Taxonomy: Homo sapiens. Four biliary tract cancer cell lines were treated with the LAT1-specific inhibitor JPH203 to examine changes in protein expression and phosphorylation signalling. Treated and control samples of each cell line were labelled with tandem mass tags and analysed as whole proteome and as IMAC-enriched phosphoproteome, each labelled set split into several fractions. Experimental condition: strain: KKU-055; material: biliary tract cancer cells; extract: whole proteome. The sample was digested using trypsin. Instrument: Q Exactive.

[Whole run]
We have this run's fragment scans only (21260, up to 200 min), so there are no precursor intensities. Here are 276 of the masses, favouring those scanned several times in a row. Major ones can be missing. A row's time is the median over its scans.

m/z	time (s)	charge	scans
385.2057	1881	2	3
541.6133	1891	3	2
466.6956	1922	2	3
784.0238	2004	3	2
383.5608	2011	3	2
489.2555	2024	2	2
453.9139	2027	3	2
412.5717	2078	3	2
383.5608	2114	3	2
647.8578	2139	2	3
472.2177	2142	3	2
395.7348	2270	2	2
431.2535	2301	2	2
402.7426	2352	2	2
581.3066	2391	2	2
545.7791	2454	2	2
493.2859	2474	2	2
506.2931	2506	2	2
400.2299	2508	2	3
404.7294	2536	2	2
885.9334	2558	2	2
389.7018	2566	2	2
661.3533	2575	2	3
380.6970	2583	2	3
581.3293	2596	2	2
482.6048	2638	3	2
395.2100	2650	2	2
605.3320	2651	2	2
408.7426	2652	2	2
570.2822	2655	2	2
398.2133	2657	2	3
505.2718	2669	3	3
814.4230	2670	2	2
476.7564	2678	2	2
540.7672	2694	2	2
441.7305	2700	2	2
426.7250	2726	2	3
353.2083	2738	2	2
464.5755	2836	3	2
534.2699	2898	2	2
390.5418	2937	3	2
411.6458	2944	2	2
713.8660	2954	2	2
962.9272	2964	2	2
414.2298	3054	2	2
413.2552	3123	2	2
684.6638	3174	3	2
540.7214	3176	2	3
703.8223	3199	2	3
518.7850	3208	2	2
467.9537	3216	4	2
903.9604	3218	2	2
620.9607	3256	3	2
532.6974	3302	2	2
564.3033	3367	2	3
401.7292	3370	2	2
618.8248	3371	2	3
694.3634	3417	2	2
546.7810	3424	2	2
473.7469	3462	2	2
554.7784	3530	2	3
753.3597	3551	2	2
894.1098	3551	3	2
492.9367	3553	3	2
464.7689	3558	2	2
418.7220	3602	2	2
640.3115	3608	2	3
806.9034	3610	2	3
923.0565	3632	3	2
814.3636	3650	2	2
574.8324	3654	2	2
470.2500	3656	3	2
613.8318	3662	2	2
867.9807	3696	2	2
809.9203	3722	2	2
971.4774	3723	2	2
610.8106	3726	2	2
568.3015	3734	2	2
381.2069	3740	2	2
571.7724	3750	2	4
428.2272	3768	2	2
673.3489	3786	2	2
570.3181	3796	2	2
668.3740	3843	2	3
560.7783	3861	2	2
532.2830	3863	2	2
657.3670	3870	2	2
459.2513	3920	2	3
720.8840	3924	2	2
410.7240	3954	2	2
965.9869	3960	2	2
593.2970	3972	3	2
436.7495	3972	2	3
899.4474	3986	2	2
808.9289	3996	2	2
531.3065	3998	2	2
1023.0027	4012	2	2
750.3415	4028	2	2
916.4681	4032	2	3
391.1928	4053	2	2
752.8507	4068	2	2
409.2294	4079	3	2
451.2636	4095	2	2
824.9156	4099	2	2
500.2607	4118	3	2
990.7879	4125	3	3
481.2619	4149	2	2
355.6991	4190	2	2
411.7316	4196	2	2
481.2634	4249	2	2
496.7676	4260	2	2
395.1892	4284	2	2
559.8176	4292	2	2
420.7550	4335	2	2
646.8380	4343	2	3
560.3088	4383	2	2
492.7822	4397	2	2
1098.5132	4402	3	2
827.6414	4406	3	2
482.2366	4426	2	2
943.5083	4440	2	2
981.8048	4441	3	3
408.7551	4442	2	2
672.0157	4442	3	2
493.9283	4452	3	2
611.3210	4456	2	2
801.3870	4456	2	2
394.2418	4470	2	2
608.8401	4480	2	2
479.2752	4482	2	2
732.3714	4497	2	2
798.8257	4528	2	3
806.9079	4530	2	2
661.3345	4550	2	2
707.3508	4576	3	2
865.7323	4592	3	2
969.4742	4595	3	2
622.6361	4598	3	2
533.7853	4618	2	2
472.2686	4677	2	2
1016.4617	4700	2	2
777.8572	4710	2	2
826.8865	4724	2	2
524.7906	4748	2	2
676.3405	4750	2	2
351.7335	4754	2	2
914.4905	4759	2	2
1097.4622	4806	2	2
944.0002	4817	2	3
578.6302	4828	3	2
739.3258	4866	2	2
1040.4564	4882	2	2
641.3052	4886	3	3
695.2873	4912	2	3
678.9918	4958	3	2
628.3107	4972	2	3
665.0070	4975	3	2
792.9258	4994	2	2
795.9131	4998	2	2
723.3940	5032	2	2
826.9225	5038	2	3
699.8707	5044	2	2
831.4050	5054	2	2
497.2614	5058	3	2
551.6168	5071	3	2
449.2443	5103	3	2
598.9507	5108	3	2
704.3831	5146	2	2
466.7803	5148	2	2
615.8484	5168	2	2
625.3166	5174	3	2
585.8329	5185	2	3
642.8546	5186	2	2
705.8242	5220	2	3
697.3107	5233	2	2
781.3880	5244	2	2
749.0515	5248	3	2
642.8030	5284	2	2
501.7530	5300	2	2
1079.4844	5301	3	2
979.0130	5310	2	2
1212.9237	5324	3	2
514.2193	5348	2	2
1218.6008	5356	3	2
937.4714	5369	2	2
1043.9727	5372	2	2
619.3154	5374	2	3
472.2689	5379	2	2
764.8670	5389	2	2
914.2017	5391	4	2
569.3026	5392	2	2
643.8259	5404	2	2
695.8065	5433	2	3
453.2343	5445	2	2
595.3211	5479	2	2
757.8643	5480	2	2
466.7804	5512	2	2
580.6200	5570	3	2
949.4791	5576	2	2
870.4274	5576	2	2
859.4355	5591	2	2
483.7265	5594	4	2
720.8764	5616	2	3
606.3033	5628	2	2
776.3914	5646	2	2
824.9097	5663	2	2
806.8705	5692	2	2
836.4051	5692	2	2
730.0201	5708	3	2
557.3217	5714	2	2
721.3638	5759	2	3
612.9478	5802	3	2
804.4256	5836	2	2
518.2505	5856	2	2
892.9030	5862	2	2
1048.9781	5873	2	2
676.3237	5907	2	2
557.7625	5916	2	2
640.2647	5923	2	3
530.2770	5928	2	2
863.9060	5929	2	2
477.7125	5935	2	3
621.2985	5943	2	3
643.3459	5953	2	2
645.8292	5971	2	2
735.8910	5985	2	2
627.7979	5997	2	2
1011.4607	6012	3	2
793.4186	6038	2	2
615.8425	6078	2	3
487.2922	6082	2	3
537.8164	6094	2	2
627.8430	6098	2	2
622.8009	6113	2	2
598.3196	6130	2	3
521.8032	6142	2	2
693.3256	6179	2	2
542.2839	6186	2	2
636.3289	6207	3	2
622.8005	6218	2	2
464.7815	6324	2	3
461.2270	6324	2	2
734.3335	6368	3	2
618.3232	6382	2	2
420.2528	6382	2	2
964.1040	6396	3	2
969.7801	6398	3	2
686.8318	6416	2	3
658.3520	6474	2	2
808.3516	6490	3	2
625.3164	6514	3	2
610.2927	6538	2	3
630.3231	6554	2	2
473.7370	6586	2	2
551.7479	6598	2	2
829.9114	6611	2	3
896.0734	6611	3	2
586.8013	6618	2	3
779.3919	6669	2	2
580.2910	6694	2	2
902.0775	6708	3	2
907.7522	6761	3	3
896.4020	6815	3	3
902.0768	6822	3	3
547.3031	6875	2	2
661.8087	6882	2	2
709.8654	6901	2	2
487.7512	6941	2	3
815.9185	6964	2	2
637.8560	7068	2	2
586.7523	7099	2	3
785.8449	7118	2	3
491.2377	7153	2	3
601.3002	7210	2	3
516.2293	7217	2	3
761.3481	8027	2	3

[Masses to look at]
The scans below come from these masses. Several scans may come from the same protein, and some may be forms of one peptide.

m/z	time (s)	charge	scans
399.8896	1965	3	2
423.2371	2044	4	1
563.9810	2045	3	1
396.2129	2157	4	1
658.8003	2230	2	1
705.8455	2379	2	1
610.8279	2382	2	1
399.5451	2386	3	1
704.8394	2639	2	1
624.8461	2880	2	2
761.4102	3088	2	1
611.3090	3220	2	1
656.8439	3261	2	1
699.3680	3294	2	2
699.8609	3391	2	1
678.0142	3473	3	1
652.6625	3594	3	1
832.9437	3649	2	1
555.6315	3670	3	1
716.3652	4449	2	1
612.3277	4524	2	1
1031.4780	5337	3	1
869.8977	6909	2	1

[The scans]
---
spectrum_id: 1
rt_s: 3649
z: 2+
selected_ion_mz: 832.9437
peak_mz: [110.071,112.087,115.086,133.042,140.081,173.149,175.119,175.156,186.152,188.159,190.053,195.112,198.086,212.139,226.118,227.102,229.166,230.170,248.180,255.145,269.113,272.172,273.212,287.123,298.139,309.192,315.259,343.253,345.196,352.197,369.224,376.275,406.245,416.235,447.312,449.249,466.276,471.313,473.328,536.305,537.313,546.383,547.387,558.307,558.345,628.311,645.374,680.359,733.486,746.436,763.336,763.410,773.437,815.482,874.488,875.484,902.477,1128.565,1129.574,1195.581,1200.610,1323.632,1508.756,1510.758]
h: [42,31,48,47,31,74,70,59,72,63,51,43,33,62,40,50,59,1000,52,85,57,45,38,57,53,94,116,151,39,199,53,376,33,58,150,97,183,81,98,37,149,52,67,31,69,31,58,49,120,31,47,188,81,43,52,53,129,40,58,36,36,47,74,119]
Peptide: [+229.1629]-LQSSQEPEAPPPR (prob. 99%)
Peak annotations:
m/z 112.09: immonium R-NH3
m/z 175.12: y(1)
m/z 230.17: whole tag
m/z 255.15: y(2)-NH3
m/z 272.17: y(2)
m/z 298.14: int(PEA)
m/z 315.26: a(1)
m/z 343.25: b(1)
m/z 352.20: y(3)-NH3
m/z 369.22: y(3)
m/z 449.25: y(4)-NH3
m/z 466.28: y(4)
m/z 471.31: b(2)
m/z 537.31: y(5)
m/z 558.35: b(3)
m/z 645.37: b(4)
m/z 763.41: y(7)
m/z 773.44: b(5)
m/z 874.49: a(6)
m/z 875.48: a(6) iso1
m/z 902.48: b(6)
m/z 1128.57: b(8)

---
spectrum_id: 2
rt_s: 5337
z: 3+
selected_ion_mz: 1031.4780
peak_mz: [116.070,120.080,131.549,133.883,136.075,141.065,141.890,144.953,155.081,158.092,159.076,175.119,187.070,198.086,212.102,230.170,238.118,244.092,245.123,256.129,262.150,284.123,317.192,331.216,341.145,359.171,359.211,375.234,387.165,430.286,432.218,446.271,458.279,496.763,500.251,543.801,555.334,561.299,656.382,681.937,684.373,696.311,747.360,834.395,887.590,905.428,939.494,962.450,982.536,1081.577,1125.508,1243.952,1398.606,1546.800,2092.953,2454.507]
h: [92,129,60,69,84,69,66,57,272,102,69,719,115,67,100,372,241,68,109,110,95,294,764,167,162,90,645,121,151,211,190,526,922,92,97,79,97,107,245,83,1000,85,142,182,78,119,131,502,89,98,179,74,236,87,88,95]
Peptide: [+229.1629]-EVPEPGTAASGPGEGEGSEYGASGEDALSR (prob. 99%)
Peak annotations:
m/z 136.08: immonium Y
m/z 141.07: int(GT-H2O)
m/z 155.08: int(PG)
m/z 158.09: y(1)-NH3
m/z 159.08: int(GT)
m/z 175.12: y(1)
m/z 187.07: int(GE)
m/z 212.10: int(GPG)
m/z 230.17: whole tag
m/z 238.12: int(PGT-H2O)
m/z 244.09: int(GEG)
m/z 245.12: y(2)-NH3
m/z 256.13: int(PGT)
m/z 262.15: y(2)
m/z 284.12: int(EPG)
m/z 331.22: a(1)
m/z 341.15: int(GPGE)
m/z 359.21: b(1)
m/z 375.23: y(3)
m/z 430.29: a(2)
m/z 446.27: y(4)
m/z 458.28: b(2)
m/z 555.33: b(3)
m/z 561.30: y(5)
m/z 656.38: a(4)
m/z 684.37: b(4)
m/z 747.36: y(7)
m/z 834.40: y(8)
m/z 905.43: y(9)
m/z 939.49: b(7)
m/z 962.45: y(10)
m/z 1081.58: b(9)
m/z 1125.51: y(11)
m/z 1398.61: y(14)

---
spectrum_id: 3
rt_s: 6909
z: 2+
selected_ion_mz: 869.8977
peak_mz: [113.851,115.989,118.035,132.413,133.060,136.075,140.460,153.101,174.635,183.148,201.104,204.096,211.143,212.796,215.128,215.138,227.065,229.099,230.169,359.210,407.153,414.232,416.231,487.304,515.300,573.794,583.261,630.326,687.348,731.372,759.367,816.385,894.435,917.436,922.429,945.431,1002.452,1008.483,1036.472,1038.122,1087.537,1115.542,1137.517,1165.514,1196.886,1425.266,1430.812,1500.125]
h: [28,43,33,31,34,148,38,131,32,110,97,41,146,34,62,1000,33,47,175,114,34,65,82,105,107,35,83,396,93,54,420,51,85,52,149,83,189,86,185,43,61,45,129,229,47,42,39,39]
Peptide: [+229.1629]-EGVDEYNEMPMPV (prob. 99%)
Peak annotations:
m/z 136.08: immonium Y
m/z 201.10: int(MP-CO)
m/z 215.14: y(2)
m/z 229.10: int(MP)
m/z 230.17: whole tag
m/z 359.21: b(1)
m/z 407.15: int(EYN)
m/z 416.23: b(2)
m/z 487.30: a(3)
m/z 515.30: b(3)
m/z 630.33: b(4)
m/z 731.37: a(5)
m/z 759.37: b(5)
m/z 894.44: a(6)
m/z 922.43: b(6)
m/z 1008.48: a(7)
m/z 1036.47: b(7)
m/z 1137.52: a(8)
m/z 1165.51: b(8)

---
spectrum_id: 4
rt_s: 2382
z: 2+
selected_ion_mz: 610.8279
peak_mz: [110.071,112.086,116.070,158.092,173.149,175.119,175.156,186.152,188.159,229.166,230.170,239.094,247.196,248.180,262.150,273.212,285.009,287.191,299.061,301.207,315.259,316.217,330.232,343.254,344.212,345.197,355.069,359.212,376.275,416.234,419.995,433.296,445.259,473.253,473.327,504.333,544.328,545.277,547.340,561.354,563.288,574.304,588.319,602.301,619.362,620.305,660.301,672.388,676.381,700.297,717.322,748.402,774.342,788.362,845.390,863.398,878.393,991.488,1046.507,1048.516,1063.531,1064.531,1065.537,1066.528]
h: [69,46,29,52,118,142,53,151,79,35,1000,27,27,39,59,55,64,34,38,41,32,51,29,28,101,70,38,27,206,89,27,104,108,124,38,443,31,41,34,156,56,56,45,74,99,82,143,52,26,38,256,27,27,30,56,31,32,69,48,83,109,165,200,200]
Peptide: [+229.1629]-NEEDAGK[+229.1629] (prob. 99%)
Peak annotations:
m/z 230.17: whole tag
m/z 316.22: a(1)
m/z 344.21: b(1)
m/z 376.28: y(1)
m/z 433.30: y(2)
m/z 445.26: a(2)
m/z 473.25: b(2)
m/z 504.33: y(3)
m/z 574.30: a(3)
m/z 602.30: b(3)
m/z 619.36: y(4)
m/z 700.30: b(4)-NH3
m/z 717.32: b(4)
m/z 748.40: y(5)
m/z 788.36: b(5)
m/z 845.39: b(6)

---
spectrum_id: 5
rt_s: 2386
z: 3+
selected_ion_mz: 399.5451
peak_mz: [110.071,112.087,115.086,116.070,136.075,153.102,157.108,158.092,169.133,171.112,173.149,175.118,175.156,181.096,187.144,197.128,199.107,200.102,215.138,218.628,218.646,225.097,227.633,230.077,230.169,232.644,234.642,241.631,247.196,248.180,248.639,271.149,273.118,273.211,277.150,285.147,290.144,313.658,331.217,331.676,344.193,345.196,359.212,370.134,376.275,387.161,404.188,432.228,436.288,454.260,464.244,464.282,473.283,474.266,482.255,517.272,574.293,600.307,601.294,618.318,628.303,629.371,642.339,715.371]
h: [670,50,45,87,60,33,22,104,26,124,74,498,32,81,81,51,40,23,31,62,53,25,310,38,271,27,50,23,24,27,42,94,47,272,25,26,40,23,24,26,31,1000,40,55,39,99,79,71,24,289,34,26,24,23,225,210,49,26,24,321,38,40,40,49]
Peptide: [+229.1629]-DHPTLNDR (prob. 99%)
Peak annotations:
m/z 110.07: immonium H
m/z 112.09: immonium R-NH3
m/z 157.11: y(1)-H2O
m/z 158.09: y(1)-NH3
m/z 171.11: int(PT-CO)
m/z 175.12: y(1)
m/z 181.10: int(PT-H2O)
m/z 187.14: int(TL-CO)
m/z 197.13: int(TL-H2O)
m/z 199.11: int(PT)
m/z 215.14: int(TL)
m/z 230.08: int(ND)
m/z 230.17: whole tag
m/z 241.63: b(2)++
m/z 273.12: y(2)-NH3
m/z 290.14: y(2)
m/z 331.68: b(4)-H2O++
m/z 345.20: b(1)
m/z 387.16: y(3)-NH3
m/z 404.19: y(3)
m/z 454.26: a(2)
m/z 464.24: b(2)-H2O
m/z 482.26: b(2)
m/z 517.27: y(4)
m/z 600.31: y(5)-H2O
m/z 601.29: y(5)-NH3
m/z 618.32: y(5)
m/z 715.37: y(6)

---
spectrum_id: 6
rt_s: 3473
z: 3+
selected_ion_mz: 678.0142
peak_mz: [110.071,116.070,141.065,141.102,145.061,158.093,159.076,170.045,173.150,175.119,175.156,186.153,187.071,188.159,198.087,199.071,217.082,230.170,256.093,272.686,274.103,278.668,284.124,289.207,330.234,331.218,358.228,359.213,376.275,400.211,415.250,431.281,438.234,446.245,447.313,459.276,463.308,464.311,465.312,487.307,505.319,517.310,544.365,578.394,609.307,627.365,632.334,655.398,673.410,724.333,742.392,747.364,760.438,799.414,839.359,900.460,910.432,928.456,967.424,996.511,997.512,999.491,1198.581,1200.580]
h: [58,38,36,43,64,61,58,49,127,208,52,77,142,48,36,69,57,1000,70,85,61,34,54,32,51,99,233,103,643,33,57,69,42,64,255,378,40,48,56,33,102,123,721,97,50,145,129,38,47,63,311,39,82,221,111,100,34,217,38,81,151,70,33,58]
Peptide: [+229.1629]-QTPADGEASGESEPAK[+229.1629] (prob. 99%)
Peak annotations:
m/z 141.07: int(AS-H2O)
m/z 145.06: int(SG)
m/z 159.08: int(AS)
m/z 187.07: int(AD)
m/z 199.07: int(ES-H2O)
m/z 217.08: int(ES)
m/z 230.17: whole tag
m/z 256.09: int(SGE-H2O)
m/z 272.69: y(3)++
m/z 274.10: int(SGE)
m/z 284.12: int(PAD)
m/z 330.23: a(1)
m/z 358.23: b(1)
m/z 376.28: y(1)
m/z 431.28: a(2)
m/z 447.31: y(2)
m/z 459.28: b(2)
m/z 544.37: y(3)
m/z 627.37: b(4)
m/z 655.40: y(4)-H2O
m/z 673.41: y(4)
m/z 742.39: b(5)
m/z 760.44: y(5)
m/z 799.41: b(6)
m/z 900.46: a(7)
m/z 928.46: b(7)
m/z 999.49: b(8)

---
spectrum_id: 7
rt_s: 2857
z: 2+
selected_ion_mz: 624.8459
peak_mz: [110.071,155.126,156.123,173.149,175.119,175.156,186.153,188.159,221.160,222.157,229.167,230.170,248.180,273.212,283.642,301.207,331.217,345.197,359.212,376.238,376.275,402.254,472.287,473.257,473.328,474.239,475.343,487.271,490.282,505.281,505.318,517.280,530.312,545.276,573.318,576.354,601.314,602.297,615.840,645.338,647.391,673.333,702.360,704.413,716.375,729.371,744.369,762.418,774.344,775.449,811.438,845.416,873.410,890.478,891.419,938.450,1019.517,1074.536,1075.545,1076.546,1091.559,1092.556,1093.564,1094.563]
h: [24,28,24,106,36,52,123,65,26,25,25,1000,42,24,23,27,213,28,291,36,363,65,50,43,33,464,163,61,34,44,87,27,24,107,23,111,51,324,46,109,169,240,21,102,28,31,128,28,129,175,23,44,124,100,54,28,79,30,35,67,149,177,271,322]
Peptide: [+229.1629]-ADADAAEK[+229.1629] (prob. 25%); alternatively [+229.1629]-ADAADAEK[+229.1629] (prob. 25%); alternatively none of these (prob. 50%)
Peak annotations (best match):
m/z 230.17: whole tag
m/z 273.21: a(1)
m/z 301.21: b(1)
m/z 376.28: y(1)
m/z 487.27: b(3)
m/z 505.32: y(2)
m/z 576.35: y(3)
m/z 602.30: b(4)
m/z 615.84: p-H2O++
m/z 645.34: a(5)
m/z 647.39: y(4)
m/z 673.33: b(5)
m/z 716.38: a(6)
m/z 744.37: b(6)
m/z 762.42: y(5)
m/z 845.42: a(7)
m/z 873.41: b(7)

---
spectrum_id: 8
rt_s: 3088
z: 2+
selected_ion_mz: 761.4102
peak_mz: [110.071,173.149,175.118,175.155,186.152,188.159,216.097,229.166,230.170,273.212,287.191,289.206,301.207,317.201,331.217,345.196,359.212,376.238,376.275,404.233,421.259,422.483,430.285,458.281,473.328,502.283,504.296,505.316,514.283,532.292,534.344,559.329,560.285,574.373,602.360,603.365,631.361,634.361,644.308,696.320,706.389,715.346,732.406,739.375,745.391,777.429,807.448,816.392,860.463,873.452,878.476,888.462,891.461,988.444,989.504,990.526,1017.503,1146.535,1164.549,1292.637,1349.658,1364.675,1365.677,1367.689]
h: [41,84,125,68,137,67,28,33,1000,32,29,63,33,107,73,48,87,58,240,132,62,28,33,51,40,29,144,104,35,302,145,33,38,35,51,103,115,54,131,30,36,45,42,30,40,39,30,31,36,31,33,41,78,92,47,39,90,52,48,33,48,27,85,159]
Peptide: [+229.1629]-SSQVEQEEK[+229.1629] (prob. 99%)
Peak annotations:
m/z 230.17: whole tag
m/z 289.21: a(1)
m/z 317.20: b(1)
m/z 376.24: a(2)
m/z 376.28: y(1)
m/z 404.23: b(2)
m/z 504.30: a(3)
m/z 505.32: y(2)
m/z 514.28: b(3)-H2O
m/z 532.29: b(3)
m/z 603.37: a(4)
m/z 631.36: b(4)
m/z 634.36: y(3)
m/z 745.39: y(4)-NH3
m/z 860.46: a(6)
m/z 873.45: y(5)-H2O
m/z 888.46: b(6)
m/z 891.46: y(5)
m/z 989.50: a(7)
m/z 990.53: y(6)
m/z 1017.50: b(7)
m/z 1146.54: b(8)

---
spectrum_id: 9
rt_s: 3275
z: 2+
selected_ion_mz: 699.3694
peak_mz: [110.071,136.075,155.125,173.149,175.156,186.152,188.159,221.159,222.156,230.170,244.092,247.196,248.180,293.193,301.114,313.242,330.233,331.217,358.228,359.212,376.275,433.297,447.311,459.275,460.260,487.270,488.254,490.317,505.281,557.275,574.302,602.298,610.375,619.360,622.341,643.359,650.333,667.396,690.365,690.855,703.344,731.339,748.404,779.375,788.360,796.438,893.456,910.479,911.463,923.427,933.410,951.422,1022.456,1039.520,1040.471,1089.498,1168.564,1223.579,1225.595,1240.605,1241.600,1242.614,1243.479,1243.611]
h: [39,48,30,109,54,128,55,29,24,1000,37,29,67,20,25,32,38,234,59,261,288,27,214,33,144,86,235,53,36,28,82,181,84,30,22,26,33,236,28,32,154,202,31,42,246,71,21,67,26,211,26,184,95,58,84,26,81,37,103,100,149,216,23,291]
Peptide: [+229.1629]-EENEGYAK[+229.1629] (prob. 99%)
Peak annotations:
m/z 136.08: immonium Y
m/z 230.17: whole tag
m/z 244.09: int(EN)
m/z 301.11: int(NEG)
m/z 331.22: a(1)
m/z 359.21: b(1)
m/z 376.28: y(1)
m/z 447.31: y(2)
m/z 460.26: a(2)
m/z 488.25: b(2)
m/z 574.30: a(3)
m/z 602.30: b(3)
m/z 610.38: y(3)
m/z 667.40: y(4)
m/z 690.37: p-H2O++
m/z 690.86: p-NH3++
m/z 703.34: a(4)
m/z 731.34: b(4)
m/z 788.36: b(5)
m/z 796.44: y(5)
m/z 893.46: y(6)-NH3
m/z 910.48: y(6)
m/z 923.43: a(6)
m/z 933.41: b(6)-H2O
m/z 951.42: b(6)
m/z 1022.46: b(7)
m/z 1039.52: y(7)

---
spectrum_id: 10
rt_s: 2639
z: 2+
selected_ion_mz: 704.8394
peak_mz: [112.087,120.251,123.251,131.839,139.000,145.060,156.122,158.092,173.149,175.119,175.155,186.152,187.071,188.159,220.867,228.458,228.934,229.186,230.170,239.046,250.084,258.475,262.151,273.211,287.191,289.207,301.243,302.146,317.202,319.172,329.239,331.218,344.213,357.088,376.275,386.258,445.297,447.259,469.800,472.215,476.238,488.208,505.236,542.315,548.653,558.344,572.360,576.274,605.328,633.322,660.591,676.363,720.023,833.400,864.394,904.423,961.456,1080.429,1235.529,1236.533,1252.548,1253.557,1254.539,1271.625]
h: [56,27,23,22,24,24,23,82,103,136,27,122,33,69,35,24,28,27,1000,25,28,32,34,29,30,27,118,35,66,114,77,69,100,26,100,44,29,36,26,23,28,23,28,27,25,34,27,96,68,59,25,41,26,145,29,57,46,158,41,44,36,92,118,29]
Peptide: [+229.1629]-VGSC[+57.0215]AEAGEGSR (prob. 99%)
Peak annotations:
m/z 112.09: immonium R-NH3
m/z 158.09: y(1)-NH3
m/z 175.12: y(1)
m/z 230.17: whole tag
m/z 262.15: y(2)
m/z 301.24: a(1)
m/z 302.15: y(3)-NH3
m/z 319.17: y(3)
m/z 329.24: b(1)
m/z 386.26: b(2)
m/z 445.30: a(3)
m/z 488.21: y(5)-NH3
m/z 505.24: y(5)
m/z 576.27: y(6)
m/z 605.33: a(4)
m/z 633.32: b(4)
m/z 833.40: b(6)
m/z 961.46: b(8)
m/z 1080.43: y(11)

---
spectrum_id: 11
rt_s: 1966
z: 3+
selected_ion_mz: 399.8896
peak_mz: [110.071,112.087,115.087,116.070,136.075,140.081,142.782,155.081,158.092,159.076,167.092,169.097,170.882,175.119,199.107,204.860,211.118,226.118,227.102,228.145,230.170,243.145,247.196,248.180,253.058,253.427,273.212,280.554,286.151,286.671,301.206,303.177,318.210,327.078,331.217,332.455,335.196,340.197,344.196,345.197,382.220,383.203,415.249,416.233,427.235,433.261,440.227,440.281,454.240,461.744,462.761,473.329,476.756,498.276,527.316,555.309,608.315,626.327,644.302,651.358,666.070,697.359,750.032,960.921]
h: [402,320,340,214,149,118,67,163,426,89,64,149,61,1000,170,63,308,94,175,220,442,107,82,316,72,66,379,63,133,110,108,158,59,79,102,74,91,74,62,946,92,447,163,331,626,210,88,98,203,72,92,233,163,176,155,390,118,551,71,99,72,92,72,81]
Peptide: [+229.1629]-DSPPGSPRR (prob. 50%); alternatively none of these (prob. 50%)
Peak annotations:
m/z 112.09: immonium R-NH3
m/z 158.09: y(1)-NH3
m/z 175.12: y(1)
m/z 230.17: whole tag
m/z 286.67: y(5)++
m/z 331.22: y(2)
m/z 335.20: y(6)++
m/z 345.20: b(1)
m/z 427.24: y(8)++
m/z 498.28: y(4)-NH3
m/z 555.31: y(5)-NH3
m/z 608.32: b(4)-H2O
m/z 626.33: b(4)
m/z 651.36: y(6)-H2O

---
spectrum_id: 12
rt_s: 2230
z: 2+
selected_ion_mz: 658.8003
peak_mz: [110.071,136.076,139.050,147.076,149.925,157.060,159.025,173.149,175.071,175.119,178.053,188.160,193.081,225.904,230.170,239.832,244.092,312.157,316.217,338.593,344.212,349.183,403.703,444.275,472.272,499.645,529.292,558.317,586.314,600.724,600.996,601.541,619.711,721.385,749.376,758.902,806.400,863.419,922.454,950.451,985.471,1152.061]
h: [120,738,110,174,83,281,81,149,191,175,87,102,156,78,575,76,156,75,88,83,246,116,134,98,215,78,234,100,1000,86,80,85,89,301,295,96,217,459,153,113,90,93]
Peptide: [+229.1629]-NQGGYGGSSSSS (prob. 99%)
Peak annotations:
m/z 136.08: immonium Y
m/z 175.07: y(2)-H2O
m/z 193.08: y(2)
m/z 230.17: whole tag
m/z 316.22: a(1)
m/z 344.21: b(1)
m/z 444.28: a(2)
m/z 472.27: b(2)
m/z 529.29: b(3)
m/z 558.32: a(4)
m/z 586.31: b(4)
m/z 721.39: a(5)
m/z 749.38: b(5)
m/z 806.40: b(6)
m/z 863.42: b(7)
m/z 922.45: a(8)
m/z 950.45: b(8)

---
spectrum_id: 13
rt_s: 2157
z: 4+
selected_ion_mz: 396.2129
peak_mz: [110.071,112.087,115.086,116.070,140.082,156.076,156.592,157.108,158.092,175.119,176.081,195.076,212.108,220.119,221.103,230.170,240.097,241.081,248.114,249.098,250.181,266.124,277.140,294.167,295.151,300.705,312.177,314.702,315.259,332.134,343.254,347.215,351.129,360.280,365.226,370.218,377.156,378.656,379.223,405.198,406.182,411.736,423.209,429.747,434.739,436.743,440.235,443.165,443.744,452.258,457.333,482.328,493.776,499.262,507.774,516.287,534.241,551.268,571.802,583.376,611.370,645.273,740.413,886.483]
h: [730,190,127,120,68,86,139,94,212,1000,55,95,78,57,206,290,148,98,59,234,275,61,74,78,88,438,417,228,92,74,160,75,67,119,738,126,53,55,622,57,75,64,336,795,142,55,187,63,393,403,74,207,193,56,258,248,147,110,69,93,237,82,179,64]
Peptide: [+229.1629]-LREEEQQQHR (prob. 99%)
Peak annotations:
m/z 110.07: immonium H
m/z 112.09: immonium R-NH3
m/z 156.59: y(2)++
m/z 157.11: y(1)-H2O
m/z 158.09: y(1)-NH3
m/z 175.12: y(1)
m/z 212.11: y(3)-NH3++
m/z 230.17: whole tag
m/z 250.18: b(2)++
m/z 266.12: int(QH)
m/z 294.17: y(2)-H2O
m/z 295.15: y(2)-NH3
m/z 312.18: y(2)
m/z 314.70: b(3)++
m/z 315.26: a(1)
m/z 343.25: b(1)
m/z 370.22: b(4)-H2O++
m/z 379.22: b(4)++
m/z 423.21: y(3)-NH3
m/z 434.74: b(5)-H2O++
m/z 440.24: y(3)
m/z 443.74: b(5)++
m/z 482.33: b(2)-NH3
m/z 499.26: b(6)-NH3++
m/z 507.77: b(6)++
m/z 551.27: y(4)-NH3
m/z 571.80: b(7)++
m/z 611.37: b(3)-NH3
m/z 740.41: b(4)-NH3
m/z 886.48: b(5)

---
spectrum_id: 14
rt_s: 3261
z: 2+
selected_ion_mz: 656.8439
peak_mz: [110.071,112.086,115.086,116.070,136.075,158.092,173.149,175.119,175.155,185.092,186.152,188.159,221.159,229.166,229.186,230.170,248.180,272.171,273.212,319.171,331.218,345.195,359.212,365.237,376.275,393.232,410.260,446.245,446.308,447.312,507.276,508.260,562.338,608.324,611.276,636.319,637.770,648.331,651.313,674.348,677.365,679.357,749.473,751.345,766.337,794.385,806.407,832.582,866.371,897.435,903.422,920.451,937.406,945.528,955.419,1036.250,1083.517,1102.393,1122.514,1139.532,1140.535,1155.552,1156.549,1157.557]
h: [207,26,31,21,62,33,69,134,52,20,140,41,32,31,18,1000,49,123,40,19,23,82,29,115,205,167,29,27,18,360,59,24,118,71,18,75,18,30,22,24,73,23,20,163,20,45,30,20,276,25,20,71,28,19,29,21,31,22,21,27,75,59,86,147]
Peptide: [+229.1629]-YNEDDAK[+229.1629] (prob. 99%)
Peak annotations:
m/z 136.08: immonium Y
m/z 230.17: whole tag
m/z 365.24: a(1)
m/z 376.28: y(1)
m/z 393.23: b(1)
m/z 447.31: y(2)
m/z 507.28: b(2)
m/z 562.34: y(3)
m/z 608.32: a(3)
m/z 636.32: b(3)
m/z 648.33: p-NH3++
m/z 677.37: y(4)
m/z 751.35: b(4)
m/z 806.41: y(5)
m/z 866.37: b(5)
m/z 903.42: y(6)-NH3
m/z 920.45: y(6)
m/z 937.41: b(6)

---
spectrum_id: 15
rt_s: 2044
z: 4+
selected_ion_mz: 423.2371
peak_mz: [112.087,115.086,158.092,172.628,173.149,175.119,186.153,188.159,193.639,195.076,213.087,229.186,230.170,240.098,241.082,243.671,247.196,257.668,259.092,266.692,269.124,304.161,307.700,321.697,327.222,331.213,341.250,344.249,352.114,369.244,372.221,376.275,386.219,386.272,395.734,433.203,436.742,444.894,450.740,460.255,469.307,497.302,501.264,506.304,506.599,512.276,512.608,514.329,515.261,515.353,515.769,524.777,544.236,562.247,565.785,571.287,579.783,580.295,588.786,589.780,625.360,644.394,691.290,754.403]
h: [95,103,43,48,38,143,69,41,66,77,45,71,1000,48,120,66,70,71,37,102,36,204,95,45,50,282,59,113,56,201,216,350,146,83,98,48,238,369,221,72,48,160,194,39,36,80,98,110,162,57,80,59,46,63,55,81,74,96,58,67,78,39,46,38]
Peptide: [+229.1629]-RQQEEEERK[+229.1629] (prob. 99%)
Peak annotations:
m/z 112.09: immonium R-NH3
m/z 193.64: b(1)++
m/z 230.17: whole tag
m/z 257.67: b(2)++
m/z 266.69: y(2)++
m/z 321.70: b(3)++
m/z 331.21: y(3)++
m/z 376.28: y(1)
m/z 386.22: b(4)++
m/z 386.27: b(1)
m/z 395.73: y(4)++
m/z 450.74: b(5)++
m/z 460.26: y(5)++
m/z 497.30: b(2)-NH3
m/z 514.33: b(2)
m/z 515.26: b(6)++
m/z 515.35: y(2)-NH3
m/z 515.77: y(6)-H2O++
m/z 524.78: y(6)++
m/z 544.24: int(EEER)
m/z 579.78: b(7)++
m/z 580.30: y(7)-NH3++
m/z 625.36: b(3)-NH3
m/z 644.39: y(3)-NH3
m/z 754.40: b(4)-NH3

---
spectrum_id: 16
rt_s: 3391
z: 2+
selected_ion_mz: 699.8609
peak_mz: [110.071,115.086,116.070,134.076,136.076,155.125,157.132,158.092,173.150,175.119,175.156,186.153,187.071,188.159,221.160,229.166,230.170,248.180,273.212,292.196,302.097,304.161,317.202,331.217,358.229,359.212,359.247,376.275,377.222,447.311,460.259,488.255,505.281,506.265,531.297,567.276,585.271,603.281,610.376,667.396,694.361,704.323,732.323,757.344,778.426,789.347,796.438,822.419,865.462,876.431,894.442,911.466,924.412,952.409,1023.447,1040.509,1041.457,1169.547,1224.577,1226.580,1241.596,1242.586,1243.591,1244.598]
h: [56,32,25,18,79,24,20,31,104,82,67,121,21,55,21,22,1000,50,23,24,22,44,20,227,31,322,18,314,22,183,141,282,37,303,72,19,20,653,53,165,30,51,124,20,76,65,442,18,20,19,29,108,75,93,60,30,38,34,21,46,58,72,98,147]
Relative to scan 9, this peptide measures about 0.98 Da heavier. Shared peaks include scan 9's b(1), b(2), y(1), y(2), y(3), y(4) and y(5). Shifted by that mass: scan 9's b(3) to 603.28, b(4) to 732.32, b(5) to 789.35, b(6) to 952.41, b(7) to 1023.45.
Peptide: [+229.1629]-EEN[+0.9840]EGYAK[+229.1629] (prob. 99%)
Peak annotations:
m/z 136.08: immonium Y
m/z 187.07: int(EG)
m/z 230.17: whole tag
m/z 302.10: int(N[+0.9840]EG)
m/z 331.22: a(1)
m/z 359.21: b(1)
m/z 359.25: y(1)-NH3
m/z 376.28: y(1)
m/z 447.31: y(2)
m/z 460.26: a(2)
m/z 488.26: b(2)
m/z 585.27: b(3)-H2O
m/z 603.28: b(3)
m/z 610.38: y(3)
m/z 667.40: y(4)
m/z 732.32: b(4)
m/z 778.43: y(5)-H2O
m/z 789.35: b(5)
m/z 796.44: y(5)
m/z 894.44: y(6)-NH3
m/z 911.47: y(6)
m/z 924.41: a(6)
m/z 952.41: b(6)
m/z 1023.45: b(7)
m/z 1040.51: y(7)

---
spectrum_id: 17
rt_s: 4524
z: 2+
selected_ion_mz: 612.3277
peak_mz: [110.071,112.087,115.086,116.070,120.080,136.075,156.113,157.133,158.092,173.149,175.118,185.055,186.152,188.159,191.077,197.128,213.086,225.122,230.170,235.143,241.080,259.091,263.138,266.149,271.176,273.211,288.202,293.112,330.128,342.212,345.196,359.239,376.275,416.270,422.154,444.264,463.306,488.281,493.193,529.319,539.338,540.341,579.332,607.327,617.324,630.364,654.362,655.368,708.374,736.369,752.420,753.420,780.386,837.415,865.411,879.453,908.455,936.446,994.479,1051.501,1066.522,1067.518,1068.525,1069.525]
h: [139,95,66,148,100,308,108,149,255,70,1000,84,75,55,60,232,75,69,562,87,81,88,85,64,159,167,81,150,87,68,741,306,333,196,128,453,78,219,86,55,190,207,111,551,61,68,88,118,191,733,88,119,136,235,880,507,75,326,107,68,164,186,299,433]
Peptide: [+229.1629]-DVYEEAIR (prob. 99%)
Peak annotations:
m/z 112.09: immonium R-NH3
m/z 136.08: immonium Y
m/z 158.09: y(1)-NH3
m/z 175.12: y(1)
m/z 230.17: whole tag
m/z 235.14: int(VY-CO)
m/z 241.08: int(EE-H2O)
m/z 259.09: int(EE)
m/z 263.14: int(VY)
m/z 271.18: y(2)-NH3
m/z 288.20: y(2)
m/z 293.11: int(YE)
m/z 330.13: int(EEA)
m/z 342.21: y(3)-NH3
m/z 345.20: b(1)
m/z 359.24: y(3)
m/z 416.27: a(2)
m/z 422.15: int(YEE)
m/z 444.26: b(2)
m/z 488.28: y(4)
m/z 493.19: int(YEEA)
m/z 579.33: a(3)
m/z 607.33: b(3)
m/z 617.32: y(5)
m/z 708.37: a(4)
m/z 736.37: b(4)
m/z 780.39: y(6)
m/z 837.42: a(5)
m/z 865.41: b(5)
m/z 879.45: y(7)
m/z 908.46: a(6)
m/z 936.45: b(6)

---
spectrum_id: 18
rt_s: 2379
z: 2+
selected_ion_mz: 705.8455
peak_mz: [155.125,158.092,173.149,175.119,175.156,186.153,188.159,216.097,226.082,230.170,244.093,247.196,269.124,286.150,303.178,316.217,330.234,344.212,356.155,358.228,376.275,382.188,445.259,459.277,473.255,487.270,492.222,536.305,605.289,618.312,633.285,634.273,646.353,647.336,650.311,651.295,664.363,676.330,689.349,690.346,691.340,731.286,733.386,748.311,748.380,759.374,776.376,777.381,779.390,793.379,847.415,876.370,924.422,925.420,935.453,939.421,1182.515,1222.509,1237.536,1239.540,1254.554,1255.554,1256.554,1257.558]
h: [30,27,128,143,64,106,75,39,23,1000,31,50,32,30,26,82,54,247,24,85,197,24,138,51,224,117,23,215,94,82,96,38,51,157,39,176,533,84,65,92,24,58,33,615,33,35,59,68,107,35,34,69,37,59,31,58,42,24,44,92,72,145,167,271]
Peptide: [+229.1629]-QEMASASSSQR (prob. 90%)
Peak annotations:
m/z 158.09: y(1)-NH3
m/z 175.12: y(1)
m/z 230.17: whole tag
m/z 286.15: y(2)-NH3
m/z 303.18: y(2)
m/z 330.23: a(1)
m/z 358.23: b(1)
m/z 459.28: a(2)
m/z 487.27: b(2)
m/z 618.31: b(3)
m/z 689.35: b(4)
m/z 748.38: a(5)
m/z 776.38: b(5)
m/z 793.38: y(8)
m/z 847.42: b(6)
m/z 924.42: y(9)

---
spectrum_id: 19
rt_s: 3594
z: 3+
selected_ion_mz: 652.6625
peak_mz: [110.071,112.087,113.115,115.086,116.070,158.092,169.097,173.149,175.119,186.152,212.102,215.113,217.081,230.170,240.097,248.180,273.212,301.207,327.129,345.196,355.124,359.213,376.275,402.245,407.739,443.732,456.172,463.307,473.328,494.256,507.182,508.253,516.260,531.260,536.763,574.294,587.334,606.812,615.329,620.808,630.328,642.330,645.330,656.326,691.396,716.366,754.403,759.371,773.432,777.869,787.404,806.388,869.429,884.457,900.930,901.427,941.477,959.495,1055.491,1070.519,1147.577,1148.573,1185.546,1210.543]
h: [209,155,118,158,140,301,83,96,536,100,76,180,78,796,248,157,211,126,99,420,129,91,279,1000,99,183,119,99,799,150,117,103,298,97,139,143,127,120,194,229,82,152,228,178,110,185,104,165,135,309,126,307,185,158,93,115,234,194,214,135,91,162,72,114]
Peptide: [+229.1629]-DGGGVRDEGPAAAGDGLGR (prob. 99%)
Peak annotations:
m/z 112.09: immonium R-NH3
m/z 158.09: y(1)-NH3
m/z 169.10: int(PA)
m/z 175.12: y(1)
m/z 215.11: y(2)-NH3
m/z 230.17: whole tag
m/z 345.20: b(1)
m/z 402.25: y(4)
m/z 443.73: b(7)++
m/z 508.25: b(8)++
m/z 516.26: b(4)
m/z 536.76: b(9)++
m/z 574.29: y(6)
m/z 587.33: a(5)
m/z 615.33: b(5)
m/z 620.81: b(11)++
m/z 645.33: y(7)
m/z 656.33: b(12)++
m/z 716.37: y(8)
m/z 754.40: b(6)-NH3
m/z 777.87: b(15)++
m/z 787.40: y(9)
m/z 869.43: b(7)-NH3
m/z 884.46: y(10)
m/z 941.48: y(11)
m/z 1055.49: b(9)-NH3
m/z 1070.52: y(12)
m/z 1185.55: y(13)

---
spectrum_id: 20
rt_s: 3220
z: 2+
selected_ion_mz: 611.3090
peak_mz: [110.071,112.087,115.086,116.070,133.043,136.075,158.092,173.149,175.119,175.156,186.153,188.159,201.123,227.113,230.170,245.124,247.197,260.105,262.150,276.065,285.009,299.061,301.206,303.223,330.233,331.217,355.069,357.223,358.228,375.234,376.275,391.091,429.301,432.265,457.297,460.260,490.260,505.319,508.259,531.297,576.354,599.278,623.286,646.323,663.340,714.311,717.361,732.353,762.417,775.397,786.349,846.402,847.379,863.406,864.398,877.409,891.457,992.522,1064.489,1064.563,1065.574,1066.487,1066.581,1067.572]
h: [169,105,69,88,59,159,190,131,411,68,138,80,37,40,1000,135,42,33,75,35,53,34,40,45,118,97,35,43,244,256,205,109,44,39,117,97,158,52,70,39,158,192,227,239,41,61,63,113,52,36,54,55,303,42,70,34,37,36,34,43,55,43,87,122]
Peptide: [+229.1629]-QVC[+57.0215]DDISR (prob. 99%)
Peak annotations:
m/z 112.09: immonium R-NH3
m/z 133.04: immonium C(cam)
m/z 158.09: y(1)-NH3
m/z 175.12: y(1)
m/z 230.17: whole tag
m/z 245.12: y(2)-NH3
m/z 262.15: y(2)
m/z 330.23: a(1)
m/z 357.22: y(3)-H2O
m/z 358.23: b(1)
m/z 375.23: y(3)
m/z 391.09: int(C[+57.0215]DD)
m/z 429.30: a(2)
m/z 457.30: b(2)
m/z 490.26: y(4)
m/z 732.35: b(4)
m/z 847.38: b(5)

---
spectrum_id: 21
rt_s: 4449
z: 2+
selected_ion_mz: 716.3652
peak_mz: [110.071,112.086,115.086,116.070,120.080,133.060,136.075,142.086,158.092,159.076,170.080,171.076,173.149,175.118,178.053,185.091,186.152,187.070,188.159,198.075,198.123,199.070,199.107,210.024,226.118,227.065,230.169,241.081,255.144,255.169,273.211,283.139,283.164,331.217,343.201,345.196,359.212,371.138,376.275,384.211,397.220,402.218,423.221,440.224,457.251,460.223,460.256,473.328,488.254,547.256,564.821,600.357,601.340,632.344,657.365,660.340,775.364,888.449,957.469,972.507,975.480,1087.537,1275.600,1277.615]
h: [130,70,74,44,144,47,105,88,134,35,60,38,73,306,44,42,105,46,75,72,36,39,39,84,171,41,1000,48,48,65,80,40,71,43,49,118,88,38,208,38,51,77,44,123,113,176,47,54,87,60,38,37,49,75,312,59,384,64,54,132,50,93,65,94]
Peptide: [+229.1629]-DDSLDLSPQGR (prob. 99%)
Peak annotations:
m/z 112.09: immonium R-NH3
m/z 158.09: y(1)-NH3
m/z 175.12: y(1)
m/z 230.17: whole tag
m/z 283.14: int(PQG)
m/z 345.20: b(1)
m/z 440.22: y(4)-NH3
m/z 457.25: y(4)
m/z 460.22: b(2)
m/z 547.26: b(3)
m/z 632.34: a(4)
m/z 657.37: y(6)
m/z 660.34: b(4)
m/z 775.36: b(5)
m/z 888.45: b(6)
m/z 957.47: b(7)-H2O
m/z 972.51: y(9)
m/z 975.48: b(7)
m/z 1087.54: y(10)

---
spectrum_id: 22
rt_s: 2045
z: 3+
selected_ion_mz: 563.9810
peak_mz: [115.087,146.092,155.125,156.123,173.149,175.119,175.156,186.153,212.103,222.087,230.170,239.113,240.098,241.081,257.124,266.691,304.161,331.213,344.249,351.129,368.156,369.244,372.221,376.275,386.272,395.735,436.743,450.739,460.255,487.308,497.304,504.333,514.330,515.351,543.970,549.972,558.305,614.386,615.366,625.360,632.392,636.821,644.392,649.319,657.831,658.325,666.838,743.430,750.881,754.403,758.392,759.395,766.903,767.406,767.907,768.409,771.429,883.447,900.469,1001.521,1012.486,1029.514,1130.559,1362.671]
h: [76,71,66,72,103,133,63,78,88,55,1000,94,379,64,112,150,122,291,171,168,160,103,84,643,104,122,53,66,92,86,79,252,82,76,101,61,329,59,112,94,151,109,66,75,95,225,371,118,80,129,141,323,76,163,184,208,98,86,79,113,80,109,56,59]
The same neutral mass as scan 15, at another charge and at about the same time. Recurring here: that scan's b(1), b(2), b(5)++, y(1), y(2)++, y(3)++, y(4)++ and y(5)++.
Peptide: [+229.1629]-RQQEEEERK[+229.1629] (prob. 99%)
Peak annotations:
m/z 230.17: whole tag
m/z 266.69: y(2)++
m/z 331.21: y(3)++
m/z 376.28: y(1)
m/z 386.27: b(1)
m/z 395.74: y(4)++
m/z 450.74: b(5)++
m/z 460.26: y(5)++
m/z 497.30: b(2)-NH3
m/z 514.33: b(2)
m/z 515.35: y(2)-NH3
m/z 558.31: p-NH3+++
m/z 614.39: a(3)
m/z 625.36: b(3)-NH3
m/z 644.39: y(3)-NH3
m/z 649.32: b(8)-NH3++
m/z 657.83: b(8)++
m/z 743.43: a(4)
m/z 754.40: b(4)-NH3
m/z 771.43: b(4)
m/z 883.45: b(5)-NH3
m/z 900.47: b(5)
m/z 1001.52: a(6)
m/z 1012.49: b(6)-NH3
m/z 1029.51: b(6)

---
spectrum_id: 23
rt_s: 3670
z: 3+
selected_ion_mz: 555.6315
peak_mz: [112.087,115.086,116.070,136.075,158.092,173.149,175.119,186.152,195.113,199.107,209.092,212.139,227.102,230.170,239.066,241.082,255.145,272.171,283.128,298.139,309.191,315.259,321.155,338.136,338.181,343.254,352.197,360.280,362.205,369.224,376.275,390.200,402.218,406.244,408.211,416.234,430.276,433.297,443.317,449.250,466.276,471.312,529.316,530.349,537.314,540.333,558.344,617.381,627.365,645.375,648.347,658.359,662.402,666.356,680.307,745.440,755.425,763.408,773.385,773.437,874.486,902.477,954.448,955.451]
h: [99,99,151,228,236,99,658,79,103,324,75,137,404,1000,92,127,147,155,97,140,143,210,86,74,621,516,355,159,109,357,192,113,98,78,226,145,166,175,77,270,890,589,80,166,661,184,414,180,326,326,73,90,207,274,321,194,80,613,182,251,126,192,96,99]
The same neutral mass as scan 1, in a different charge state and at about the same time. Shared peaks include that scan's b(5), b(6), y(1), y(2), y(3), y(4), y(5) and y(7).
Peptide: [+229.1629]-LQSSQEPEAPPPR (prob. 99%)
Peak annotations:
m/z 112.09: immonium R-NH3
m/z 158.09: y(1)-NH3
m/z 175.12: y(1)
m/z 195.11: int(PP)
m/z 199.11: int(EP-CO)
m/z 209.09: int(EP-H2O)
m/z 227.10: int(EP)
m/z 230.17: whole tag
m/z 255.15: y(2)-NH3
m/z 272.17: y(2)
m/z 298.14: int(PEA)
m/z 315.26: a(1)
m/z 343.25: b(1)
m/z 352.20: y(3)-NH3
m/z 369.22: y(3)
m/z 443.32: a(2)
m/z 449.25: y(4)-NH3
m/z 466.28: y(4)
m/z 471.31: b(2)
m/z 530.35: a(3)
m/z 537.31: y(5)
m/z 540.33: b(3)-H2O
m/z 558.34: b(3)
m/z 617.38: a(4)
m/z 627.37: b(4)-H2O
m/z 645.38: b(4)
m/z 648.35: y(6)-H2O
m/z 666.36: y(6)
m/z 745.44: a(5)
m/z 755.43: b(5)-H2O
m/z 763.41: y(7)
m/z 773.44: b(5)
m/z 874.49: a(6)
m/z 902.48: b(6)

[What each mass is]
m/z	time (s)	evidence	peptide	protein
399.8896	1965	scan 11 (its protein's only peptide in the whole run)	[+229.1629]-DSPPGSPRR (uncertain)	GPR153, if the peptide is right (rests on one peptide)
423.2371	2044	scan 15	[+229.1629]-RQQEEEERK[+229.1629]	SPTBN1
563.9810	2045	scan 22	[+229.1629]-RQQEEEERK[+229.1629]	SPTBN1
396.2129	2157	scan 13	[+229.1629]-LREEEQQQHR	LEMD3
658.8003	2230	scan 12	[+229.1629]-NQGGYGGSSSSS	HNRNPA1 (or a close relative)
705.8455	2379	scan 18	[+229.1629]-QEMASASSSQR	HNRNPA1 (or a close relative)
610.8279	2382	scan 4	[+229.1629]-NEEDAGK[+229.1629]	HNRNPAB (or a close relative)
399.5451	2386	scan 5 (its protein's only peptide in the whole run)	[+229.1629]-DHPTLNDR	TLK2 (rests on one peptide)
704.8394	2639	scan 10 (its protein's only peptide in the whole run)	[+229.1629]-VGSC[+57.0215]AEAGEGSR	FAM193B (rests on one peptide)
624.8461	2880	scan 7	[+229.1629]-ADADAAEK[+229.1629] (only a guess)	-
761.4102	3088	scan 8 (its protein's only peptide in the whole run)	[+229.1629]-SSQVEQEEK[+229.1629]	NETO2 (rests on one peptide)
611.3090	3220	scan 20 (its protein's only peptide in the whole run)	[+229.1629]-QVC[+57.0215]DDISR	SRA1 (rests on one peptide)
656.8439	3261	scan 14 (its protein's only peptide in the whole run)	[+229.1629]-YNEDDAK[+229.1629]	ARIH1 (rests on one peptide)
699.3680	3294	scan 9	[+229.1629]-EENEGYAK[+229.1629]	THOC2
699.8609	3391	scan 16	[+229.1629]-EEN[+0.9840]EGYAK[+229.1629]	THOC2
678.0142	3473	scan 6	[+229.1629]-QTPADGEASGESEPAK[+229.1629]	SLC12A2
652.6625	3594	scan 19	[+229.1629]-DGGGVRDEGPAAAGDGLGR	SLC12A2
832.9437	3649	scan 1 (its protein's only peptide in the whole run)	[+229.1629]-LQSSQEPEAPPPR	MAGED2 (rests on one peptide)
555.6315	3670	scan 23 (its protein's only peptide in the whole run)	[+229.1629]-LQSSQEPEAPPPR	MAGED2 (rests on one peptide)
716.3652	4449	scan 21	[+229.1629]-DDSLDLSPQGR	TRIP12
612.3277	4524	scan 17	[+229.1629]-DVYEEAIR	XAB2
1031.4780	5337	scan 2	[+229.1629]-EVPEPGTAASGPGEGEGSEYGASGEDALSR	AMBRA1
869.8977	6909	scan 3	[+229.1629]-EGVDEYNEMPMPV	SLC4A2

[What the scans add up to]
- Scans 6 and 19: 2 peptides of Solute carrier family 12 member 2 (SLC12A2, P55011). These scans cover residues 52-70 and 115-130 of its 1212 residues.
- Scans 12 and 18: 2 peptides of Heterogeneous nuclear ribonucleoprotein A1 (HNRNPA1, P09651). These scans cover residues 184-194 and 353-364 of its 372 residues. Each could also come from a close relative.